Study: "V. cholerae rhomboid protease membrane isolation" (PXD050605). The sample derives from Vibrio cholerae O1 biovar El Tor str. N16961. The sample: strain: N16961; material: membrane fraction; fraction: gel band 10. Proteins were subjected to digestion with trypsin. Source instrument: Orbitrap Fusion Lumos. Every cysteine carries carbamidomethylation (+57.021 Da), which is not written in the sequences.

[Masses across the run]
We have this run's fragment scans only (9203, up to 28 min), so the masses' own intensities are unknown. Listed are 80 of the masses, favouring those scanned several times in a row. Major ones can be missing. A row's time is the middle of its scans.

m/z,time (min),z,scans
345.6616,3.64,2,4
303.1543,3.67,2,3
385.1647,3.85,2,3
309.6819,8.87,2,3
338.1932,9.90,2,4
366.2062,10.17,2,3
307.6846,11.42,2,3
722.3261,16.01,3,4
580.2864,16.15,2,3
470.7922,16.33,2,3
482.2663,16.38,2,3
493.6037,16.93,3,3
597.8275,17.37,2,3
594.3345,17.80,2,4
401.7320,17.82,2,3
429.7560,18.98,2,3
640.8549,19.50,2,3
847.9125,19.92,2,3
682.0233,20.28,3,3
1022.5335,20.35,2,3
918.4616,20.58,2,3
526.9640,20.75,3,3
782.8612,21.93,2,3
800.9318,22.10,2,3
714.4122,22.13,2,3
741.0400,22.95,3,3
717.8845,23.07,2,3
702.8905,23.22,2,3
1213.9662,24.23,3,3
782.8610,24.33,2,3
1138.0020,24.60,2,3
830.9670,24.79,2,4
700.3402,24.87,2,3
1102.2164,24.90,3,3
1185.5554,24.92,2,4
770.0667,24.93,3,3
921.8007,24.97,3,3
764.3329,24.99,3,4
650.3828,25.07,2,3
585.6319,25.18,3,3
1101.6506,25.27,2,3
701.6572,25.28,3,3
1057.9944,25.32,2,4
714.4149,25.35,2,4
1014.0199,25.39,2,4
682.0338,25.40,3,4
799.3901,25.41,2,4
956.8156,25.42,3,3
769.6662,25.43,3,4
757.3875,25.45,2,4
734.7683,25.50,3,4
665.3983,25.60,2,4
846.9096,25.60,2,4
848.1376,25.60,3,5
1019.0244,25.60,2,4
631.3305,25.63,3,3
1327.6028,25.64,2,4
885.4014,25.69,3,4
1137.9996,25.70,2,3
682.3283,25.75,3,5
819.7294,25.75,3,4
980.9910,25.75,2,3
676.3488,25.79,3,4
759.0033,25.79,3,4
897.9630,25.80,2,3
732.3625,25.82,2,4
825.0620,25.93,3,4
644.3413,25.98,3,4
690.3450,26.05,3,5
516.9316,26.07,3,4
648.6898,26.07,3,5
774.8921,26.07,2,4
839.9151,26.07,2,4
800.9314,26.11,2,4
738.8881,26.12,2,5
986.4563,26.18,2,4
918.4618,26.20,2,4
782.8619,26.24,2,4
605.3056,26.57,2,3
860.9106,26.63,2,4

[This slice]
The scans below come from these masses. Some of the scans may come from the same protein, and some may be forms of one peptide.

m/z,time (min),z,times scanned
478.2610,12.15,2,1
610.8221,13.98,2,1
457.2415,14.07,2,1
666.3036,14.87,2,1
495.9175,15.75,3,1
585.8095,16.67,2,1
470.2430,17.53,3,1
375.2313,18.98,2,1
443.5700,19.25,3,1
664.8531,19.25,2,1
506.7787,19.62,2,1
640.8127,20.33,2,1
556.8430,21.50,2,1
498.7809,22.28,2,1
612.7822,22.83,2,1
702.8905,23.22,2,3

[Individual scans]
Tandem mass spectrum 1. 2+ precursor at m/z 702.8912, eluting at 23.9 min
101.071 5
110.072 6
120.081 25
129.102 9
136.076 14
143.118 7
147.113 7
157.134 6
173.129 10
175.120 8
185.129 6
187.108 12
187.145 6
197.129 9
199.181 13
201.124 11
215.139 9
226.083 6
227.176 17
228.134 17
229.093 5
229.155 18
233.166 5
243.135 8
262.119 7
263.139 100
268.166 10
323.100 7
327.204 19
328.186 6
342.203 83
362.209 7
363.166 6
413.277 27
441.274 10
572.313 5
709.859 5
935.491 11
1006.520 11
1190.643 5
Suggested sequence: ITAIADVFDALGAK
Estimated confidence: medium
Alternative assignments: ITALADVFDALGAK (very low)
Protein: 3'3'-cGAMP-specific phosphodiesterase 2 (VC_A0210, Q9KMV8)
Fragment assignments for the first candidate: y1 = 147.113, y9 = 935.491, y10 = 1006.520, y12 = 1190.643, b2 = 215.139, y1-18 = 129.102, y2-17 = 201.124, b2-18 = 197.129, b3-18 = 268.166, a2 = 187.145, immonium F = 120.081

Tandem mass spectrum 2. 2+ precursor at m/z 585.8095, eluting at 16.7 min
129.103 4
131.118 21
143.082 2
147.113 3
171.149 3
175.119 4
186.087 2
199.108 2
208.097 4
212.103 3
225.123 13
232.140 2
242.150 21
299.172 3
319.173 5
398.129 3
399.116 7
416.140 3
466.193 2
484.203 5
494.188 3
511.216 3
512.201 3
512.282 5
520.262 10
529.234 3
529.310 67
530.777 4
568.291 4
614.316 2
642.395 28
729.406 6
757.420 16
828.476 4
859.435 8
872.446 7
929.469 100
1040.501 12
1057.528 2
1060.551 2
Suggested sequence: LQGDDIPISGR
Estimated confidence: high
Protein: 3'3'-cGAMP-specific phosphodiesterase 2 (VC_A0210, Q9KMV8)
Fragment assignments: y1 = 175.119, y2 = 232.140, y3 = 319.173, y5 = 529.310, y6 = 642.395, y7 = 757.420, y8 = 872.446, y9 = 929.469, y10 = 1057.528, b2 = 242.150, b3 = 299.172, y5-17 = 512.282, y10-17 = 1040.501, y10-18(2+) = 520.262, b2-17 = 225.123, b5-18 = 511.216, b5-17 = 512.201, int QG = 186.087, int QGDD = 416.140

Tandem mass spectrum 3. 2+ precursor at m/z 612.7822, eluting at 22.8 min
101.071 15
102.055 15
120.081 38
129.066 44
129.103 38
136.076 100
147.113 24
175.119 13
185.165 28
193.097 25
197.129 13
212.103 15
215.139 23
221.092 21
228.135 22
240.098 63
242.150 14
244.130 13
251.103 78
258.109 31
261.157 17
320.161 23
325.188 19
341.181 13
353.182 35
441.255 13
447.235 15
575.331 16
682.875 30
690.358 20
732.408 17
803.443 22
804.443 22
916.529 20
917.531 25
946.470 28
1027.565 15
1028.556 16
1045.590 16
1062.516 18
Suggested sequence: DYGDAYVFFK
Estimated confidence: fairly high
Protein: 3'3'-cGAMP-specific phosphodiesterase 2 (VC_A0210, Q9KMV8)
Fragment assignments: y1 = 147.113, y3 = 441.255, y8 = 946.470, y1-18 = 129.103, a2 = 251.103, immonium F = 120.081, immonium Y = 136.076
Likely also present: EQLVGYVQLLDKWNK/3 at m/z 611.67, with b2 = 258.109, y2 = 261.157, y3 = 447.235, y4 = 575.331, y5 = 690.358, y6 = 803.443, y7 = 916.529

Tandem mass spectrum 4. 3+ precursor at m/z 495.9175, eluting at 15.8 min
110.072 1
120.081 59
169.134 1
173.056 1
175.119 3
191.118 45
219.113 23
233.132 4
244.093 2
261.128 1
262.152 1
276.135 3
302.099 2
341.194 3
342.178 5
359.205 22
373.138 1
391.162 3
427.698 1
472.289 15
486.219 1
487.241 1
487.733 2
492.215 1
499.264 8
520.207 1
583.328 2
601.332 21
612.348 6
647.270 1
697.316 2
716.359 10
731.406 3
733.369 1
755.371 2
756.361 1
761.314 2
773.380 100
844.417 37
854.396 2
Suggested sequence: M[+15.9949]LEEQNLISAHGK
Estimated confidence: fairly high
Protein: Cyclic AMP receptor protein (VC_2614, Q9KNW6)
Fragment assignments: y3 = 341.194, y5 = 499.264, y6 = 612.348, b2 = 261.128, b5 = 647.270, b6 = 761.314, b6-64 = 697.316, a2 = 233.132, immonium H = 110.072
Likely also present: FAGDELPSR/2 at m/z 496.24, with y1 = 175.119, b2 = 219.113, y2 = 262.152, b3 = 276.135, y3 = 359.205, b4 = 391.162, y4 = 472.289, b5 = 520.207, y5 = 601.332, y6 = 716.359, y7 = 773.380, y8 = 844.417

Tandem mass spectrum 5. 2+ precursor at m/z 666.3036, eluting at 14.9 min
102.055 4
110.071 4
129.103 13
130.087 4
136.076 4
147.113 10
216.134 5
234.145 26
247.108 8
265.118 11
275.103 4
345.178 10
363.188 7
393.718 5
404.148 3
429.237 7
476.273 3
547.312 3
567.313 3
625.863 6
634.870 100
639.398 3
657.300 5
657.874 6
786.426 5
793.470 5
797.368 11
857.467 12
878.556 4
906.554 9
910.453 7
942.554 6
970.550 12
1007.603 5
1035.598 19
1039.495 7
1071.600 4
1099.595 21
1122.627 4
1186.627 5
Suggested sequence: EYEIDDYKEK
Estimated confidence: high
Protein: 3'3'-cGAMP-specific phosphodiesterase 2 (VC_A0210, Q9KMV8)
Fragment assignments: y1 = 147.113, y4 = 567.313, y6 = 797.368, y7 = 910.453, y8 = 1039.495, y1-18 = 129.103, y1-17 = 130.087, b2-18 = 275.103, b3-18 = 404.148, a1 = 102.055, a2 = 265.118, precursor-18(2+) = 657.300, immonium Y = 136.076
Likely also present: LRQQLM[+15.9949]AIESK/2 at m/z 666.87, with y2 = 234.145, y3 = 363.188, y4 = 476.273, y5 = 547.312, b5 = 639.398, b6 = 786.426, b7 = 857.467, b8 = 970.550, b9 = 1099.595, b10 = 1186.627

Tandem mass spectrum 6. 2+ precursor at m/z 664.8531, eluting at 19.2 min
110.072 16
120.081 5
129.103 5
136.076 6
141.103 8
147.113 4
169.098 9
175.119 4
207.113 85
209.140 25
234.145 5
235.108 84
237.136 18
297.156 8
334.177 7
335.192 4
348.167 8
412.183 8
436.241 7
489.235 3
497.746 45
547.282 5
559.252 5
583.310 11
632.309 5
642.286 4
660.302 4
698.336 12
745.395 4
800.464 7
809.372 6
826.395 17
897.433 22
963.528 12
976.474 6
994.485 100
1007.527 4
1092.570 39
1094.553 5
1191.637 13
Suggested sequence: HVEYGVEILNR
Estimated confidence: high
Protein: 3'3'-cGAMP-specific phosphodiesterase 2 (VC_A0210, Q9KMV8)
Fragment assignments: y1 = 175.119, y7 = 800.464, y8 = 963.528, y9 = 1092.570, y10 = 1191.637, b2 = 237.136, b3-18 = 348.167, a2 = 209.140, immonium H = 110.072, immonium Y = 136.076
Likely also present: SFVPAQDFTTSK/2 at m/z 664.33, with y1 = 147.113, y2 = 234.145, b2 = 235.108, b3 = 334.177, y3 = 335.192, y4 = 436.241, y5 = 583.310, y6 = 698.336, y7 = 826.395, y8 = 897.433, y9 = 994.485

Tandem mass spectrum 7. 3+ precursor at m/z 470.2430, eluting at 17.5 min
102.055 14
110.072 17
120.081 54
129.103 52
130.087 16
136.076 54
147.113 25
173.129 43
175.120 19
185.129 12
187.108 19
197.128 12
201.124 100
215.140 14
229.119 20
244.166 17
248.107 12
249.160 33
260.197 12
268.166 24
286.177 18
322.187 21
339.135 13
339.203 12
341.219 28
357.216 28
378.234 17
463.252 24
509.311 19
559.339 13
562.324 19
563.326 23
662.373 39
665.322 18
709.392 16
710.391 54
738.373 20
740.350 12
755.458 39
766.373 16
Suggested sequence: TPCEVAEISFKK
Estimated confidence: low
Protein: Cyclic AMP receptor protein (VC_2614, Q9KNW6), if the peptide is right
Fragment assignments: y1 = 147.113, y4 = 509.311, y1-18 = 129.103, y1-17 = 130.087, immonium E = 102.055, immonium F = 120.081

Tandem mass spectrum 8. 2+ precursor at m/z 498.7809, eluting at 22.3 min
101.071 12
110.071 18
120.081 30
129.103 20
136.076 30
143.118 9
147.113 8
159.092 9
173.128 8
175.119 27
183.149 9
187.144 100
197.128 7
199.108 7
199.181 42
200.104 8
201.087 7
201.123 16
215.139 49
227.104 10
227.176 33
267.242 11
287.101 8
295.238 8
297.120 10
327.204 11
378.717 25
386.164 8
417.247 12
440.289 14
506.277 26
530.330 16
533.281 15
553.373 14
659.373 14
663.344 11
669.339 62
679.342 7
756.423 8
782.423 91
Suggested sequence: TLLYSMLR
Estimated confidence: high
Protein: 3'3'-cGAMP-specific phosphodiesterase 2 (VC_A0210, Q9KMV8)
Fragment assignments: y1 = 175.119, y4 = 506.277, y5 = 669.339, y6 = 782.423, b2 = 215.139, b2-18 = 197.128, a2 = 187.144, int LL-28 = 199.181, int LL = 227.176, immonium Y = 136.076

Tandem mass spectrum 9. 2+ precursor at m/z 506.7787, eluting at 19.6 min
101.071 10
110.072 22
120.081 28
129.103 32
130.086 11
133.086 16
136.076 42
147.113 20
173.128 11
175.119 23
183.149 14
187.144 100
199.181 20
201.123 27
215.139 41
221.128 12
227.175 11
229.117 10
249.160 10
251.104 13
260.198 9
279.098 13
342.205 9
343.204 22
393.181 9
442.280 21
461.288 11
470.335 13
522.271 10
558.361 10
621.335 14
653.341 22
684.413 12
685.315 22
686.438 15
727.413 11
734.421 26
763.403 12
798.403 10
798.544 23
Relative to scan 8, this peptide measures about 16.00 Da heavier. Recurring here: that scan's b2 and y1. Shifted by that mass: that scan's y4 to 522.271, y6 to 798.403.
Suggested sequence: TLLYSM[+15.9949]LR
Estimated confidence: fairly high
Protein: 3'3'-cGAMP-specific phosphodiesterase 2 (VC_A0210, Q9KMV8)
Fragment assignments: y1 = 175.119, y4 = 522.271, y6 = 798.403, b2 = 215.139, y5-64 = 621.335, y6-64 = 734.421, a2 = 187.144, immonium Y = 136.076

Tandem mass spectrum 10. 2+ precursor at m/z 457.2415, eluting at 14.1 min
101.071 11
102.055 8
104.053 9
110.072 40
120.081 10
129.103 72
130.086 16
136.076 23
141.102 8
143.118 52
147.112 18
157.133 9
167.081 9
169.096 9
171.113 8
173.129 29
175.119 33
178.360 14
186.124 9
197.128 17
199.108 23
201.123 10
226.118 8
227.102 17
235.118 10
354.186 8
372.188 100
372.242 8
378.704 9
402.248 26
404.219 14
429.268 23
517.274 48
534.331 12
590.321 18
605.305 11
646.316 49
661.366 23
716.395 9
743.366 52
Suggested sequence: GLPEDVQR
Estimated confidence: high
Protein: 3'3'-cGAMP-specific phosphodiesterase 2 (VC_A0210, Q9KMV8)
Fragment assignments: y1 = 175.119, y3 = 402.248, y4 = 517.274, y5 = 646.316, y6 = 743.366, y6(2+) = 372.188, b2 = 171.113, a2 = 143.118, int PE-28 = 199.108, int PE = 227.102, immonium Q = 101.071, immonium E = 102.055

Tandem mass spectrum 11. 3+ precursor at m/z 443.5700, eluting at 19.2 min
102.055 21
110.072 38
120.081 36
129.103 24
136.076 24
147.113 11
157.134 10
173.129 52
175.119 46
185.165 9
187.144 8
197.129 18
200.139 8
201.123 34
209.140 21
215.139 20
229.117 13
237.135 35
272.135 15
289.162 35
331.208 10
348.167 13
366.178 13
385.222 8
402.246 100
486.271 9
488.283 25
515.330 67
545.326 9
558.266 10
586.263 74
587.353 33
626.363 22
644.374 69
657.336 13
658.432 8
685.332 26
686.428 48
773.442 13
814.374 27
Suggested sequence: HVEYGVEILNR
Estimated confidence: high
Protein: 3'3'-cGAMP-specific phosphodiesterase 2 (VC_A0210, Q9KMV8)
Fragment assignments: y1 = 175.119, y2 = 289.162, y3 = 402.246, y4 = 515.330, y5 = 644.374, b2 = 237.135, b3 = 366.178, b5 = 586.263, b6 = 685.332, b7 = 814.374, y2-17 = 272.135, y3-17 = 385.222, y5-18 = 626.363, b3-18 = 348.167, a2 = 209.140, a5 = 558.266, a6 = 657.336, int VE-28 = 201.123, int VE = 229.117, immonium E = 102.055, immonium H = 110.072, immonium Y = 136.076

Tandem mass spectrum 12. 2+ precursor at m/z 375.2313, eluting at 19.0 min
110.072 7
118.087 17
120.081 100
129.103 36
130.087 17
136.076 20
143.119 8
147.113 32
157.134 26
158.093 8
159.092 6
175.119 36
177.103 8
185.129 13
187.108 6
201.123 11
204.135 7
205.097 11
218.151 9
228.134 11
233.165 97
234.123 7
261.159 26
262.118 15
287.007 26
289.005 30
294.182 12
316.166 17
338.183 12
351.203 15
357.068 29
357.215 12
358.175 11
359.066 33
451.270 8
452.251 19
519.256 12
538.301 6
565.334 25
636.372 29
Suggested sequence: LALTGFK
Estimated confidence: fairly high
Protein: 3'3'-cGAMP-specific phosphodiesterase 2 (VC_A0210, Q9KMV8)
Fragment assignments: y1 = 147.113, y2 = 294.182, y3 = 351.203, y4 = 452.251, y5 = 565.334, y6 = 636.372, b2 = 185.129, y1-18 = 129.103, y1-17 = 130.087, a2 = 157.134, immonium F = 120.081

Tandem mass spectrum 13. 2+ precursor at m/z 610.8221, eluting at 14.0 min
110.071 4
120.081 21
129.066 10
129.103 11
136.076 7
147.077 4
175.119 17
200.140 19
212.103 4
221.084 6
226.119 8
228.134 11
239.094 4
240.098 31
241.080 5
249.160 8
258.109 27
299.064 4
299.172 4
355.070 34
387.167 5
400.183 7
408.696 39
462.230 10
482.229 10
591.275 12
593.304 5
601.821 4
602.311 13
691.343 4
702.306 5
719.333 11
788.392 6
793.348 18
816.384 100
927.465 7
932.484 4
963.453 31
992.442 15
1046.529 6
Suggested sequence: YIREELQNR
Estimated confidence: fairly high
Protein: 3'3'-cGAMP-specific phosphodiesterase 2 (VC_A0210, Q9KMV8)
Fragment assignments: y1 = 175.119, y6 = 788.392, b5 = 691.343, b7 = 932.484, b8 = 1046.529, y7-17 = 927.465, a2 = 249.160, precursor-18(2+) = 601.821, precursor-17(2+) = 602.311, immonium Y = 136.076
Likely also present: EQFPQETADR/2 at m/z 610.78, with b2 = 258.109, y4 = 462.230, y5 = 591.275, y6 = 719.333, y7 = 816.384, y8 = 963.453

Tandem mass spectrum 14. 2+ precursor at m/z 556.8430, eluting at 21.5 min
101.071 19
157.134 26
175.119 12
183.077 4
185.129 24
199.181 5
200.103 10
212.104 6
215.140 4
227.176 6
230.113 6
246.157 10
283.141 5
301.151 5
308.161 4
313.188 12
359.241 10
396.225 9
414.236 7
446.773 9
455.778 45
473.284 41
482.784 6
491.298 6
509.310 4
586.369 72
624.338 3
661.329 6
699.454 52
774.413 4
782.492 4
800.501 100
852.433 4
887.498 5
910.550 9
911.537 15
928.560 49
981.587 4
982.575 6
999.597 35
Suggested sequence: IAQTLLNLAR
Estimated confidence: high
Protein: Cyclic AMP receptor protein (VC_2614, Q9KNW6)
Fragment assignments: y1 = 175.119, y2 = 246.157, y3 = 359.241, y4 = 473.284, y5 = 586.369, y6 = 699.454, y7 = 800.501, y8 = 928.560, y9 = 999.597, b2 = 185.129, b3 = 313.188, b4 = 414.236, y7-18 = 782.492, y8-18 = 910.550, y8-17 = 911.537, y8-18(2+) = 455.778, y9-18 = 981.587, y9-17 = 982.575, y9-18(2+) = 491.298, b4-18 = 396.225, b5-18 = 509.310, a2 = 157.134, int LL-28 = 199.181, int AQ = 200.103, int QT-18 = 212.104, int TL = 215.140, int LL = 227.176, int QT = 230.113, int AQT-18 = 283.141, int AQT = 301.151, immonium Q = 101.071

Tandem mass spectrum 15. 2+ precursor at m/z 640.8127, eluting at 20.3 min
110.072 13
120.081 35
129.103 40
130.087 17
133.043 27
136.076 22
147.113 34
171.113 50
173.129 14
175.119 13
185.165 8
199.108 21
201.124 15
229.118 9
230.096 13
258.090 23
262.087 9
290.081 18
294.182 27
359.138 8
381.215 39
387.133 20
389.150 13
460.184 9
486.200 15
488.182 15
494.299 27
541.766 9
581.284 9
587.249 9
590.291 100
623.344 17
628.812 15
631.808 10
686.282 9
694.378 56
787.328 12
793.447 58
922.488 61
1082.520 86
Suggested sequence: TPCEVAEISFK
Estimated confidence: high
Protein: Cyclic AMP receptor protein (VC_2614, Q9KNW6)
Fragment assignments: y1 = 147.113, y2 = 294.182, y3 = 381.215, y4 = 494.299, y5 = 623.344, y6 = 694.378, y7 = 793.447, y8 = 922.488, y9 = 1082.520, y9(2+) = 541.766, y10(2+) = 590.291, b2 = 199.108, b3 = 359.138, b4 = 488.182, b5 = 587.249, b7 = 787.328, y1-18 = 129.103, y1-17 = 130.087, y10-18(2+) = 581.284, a2 = 171.113, a4 = 460.184, precursor-18(2+) = 631.808, int IS-28 = 173.129, int IS = 201.124, int EV = 229.118, int PC-28 = 230.096, int PC = 258.090, int CE-28 = 262.087, int CE = 290.081, int PCE = 387.133, int CEV = 389.150, int PCEV = 486.200, int PCEVAE = 686.282, immonium F = 120.081, immonium C(cam) = 133.043

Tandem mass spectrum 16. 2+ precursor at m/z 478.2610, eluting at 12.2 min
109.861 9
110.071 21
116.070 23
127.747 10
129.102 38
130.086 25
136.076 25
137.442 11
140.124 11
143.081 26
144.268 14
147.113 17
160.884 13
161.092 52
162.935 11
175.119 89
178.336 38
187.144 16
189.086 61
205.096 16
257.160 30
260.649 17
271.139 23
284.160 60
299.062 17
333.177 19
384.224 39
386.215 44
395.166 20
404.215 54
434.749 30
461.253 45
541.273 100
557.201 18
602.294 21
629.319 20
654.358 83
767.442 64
Suggested sequence: STLIHAGEK
Estimated confidence: fairly high
Protein: Cyclic AMP receptor protein (VC_2614, Q9KNW6)
Fragment assignments: y1 = 147.113, y3 = 333.177, y4 = 404.215, y5 = 541.273, y5(2+) = 271.139, y6 = 654.358, y7 = 767.442, y7(2+) = 384.224, y8(2+) = 434.749, b2 = 189.086, y1-18 = 129.102, y1-17 = 130.086, b3-18 = 284.160, a2 = 161.092, int HAGE = 395.166, immonium H = 110.071

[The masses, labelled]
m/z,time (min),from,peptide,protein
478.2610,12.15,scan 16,STLIHAGEK,Cyclic AMP receptor protein (Q9KNW6)
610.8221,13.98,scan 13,YIREELQNR,VC_A0210
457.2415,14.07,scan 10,GLPEDVQR,VC_A0210
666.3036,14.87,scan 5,EYEIDDYKEK,VC_A0210
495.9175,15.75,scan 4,M[+15.9949]LEEQNLISAHGK,Cyclic AMP receptor protein (Q9KNW6)
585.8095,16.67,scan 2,LQGDDIPISGR,VC_A0210
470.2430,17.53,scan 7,TPCEVAEISFKK (uncertain),"Cyclic AMP receptor protein (Q9KNW6), if the peptide is right"
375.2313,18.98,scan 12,LALTGFK,VC_A0210
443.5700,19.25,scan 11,HVEYGVEILNR,VC_A0210
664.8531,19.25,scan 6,HVEYGVEILNR,VC_A0210
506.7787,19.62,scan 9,TLLYSM[+15.9949]LR,VC_A0210
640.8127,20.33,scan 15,TPCEVAEISFK,Cyclic AMP receptor protein (Q9KNW6)
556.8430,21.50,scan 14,IAQTLLNLAR,Cyclic AMP receptor protein (Q9KNW6)
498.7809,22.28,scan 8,TLLYSMLR,VC_A0210
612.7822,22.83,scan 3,DYGDAYVFFK,VC_A0210
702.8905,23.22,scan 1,ITAIADVFDALGAK (I or L uncertain),VC_A0210

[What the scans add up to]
- Scans 1, 2, 3, 5, 6, 8, 9, 10, 11, 12 and 13: 9 peptides of 3'3'-cGAMP-specific phosphodiesterase 2 (VC_A0210, Q9KMV8). These scans cover residues 52-58, 106-114, 136-145, 155-162, 250-257, 270-279, 411-421 and 450-474 of its 522 residues.
- Scans 4, 14, 15 and 16: 4 peptides of Cyclic AMP receptor protein (VC_2614, Q9KNW6). These scans cover residues 28-36, 91-101, 144-153 and 190-202 of its 210 residues. Scan 7 may belong here too.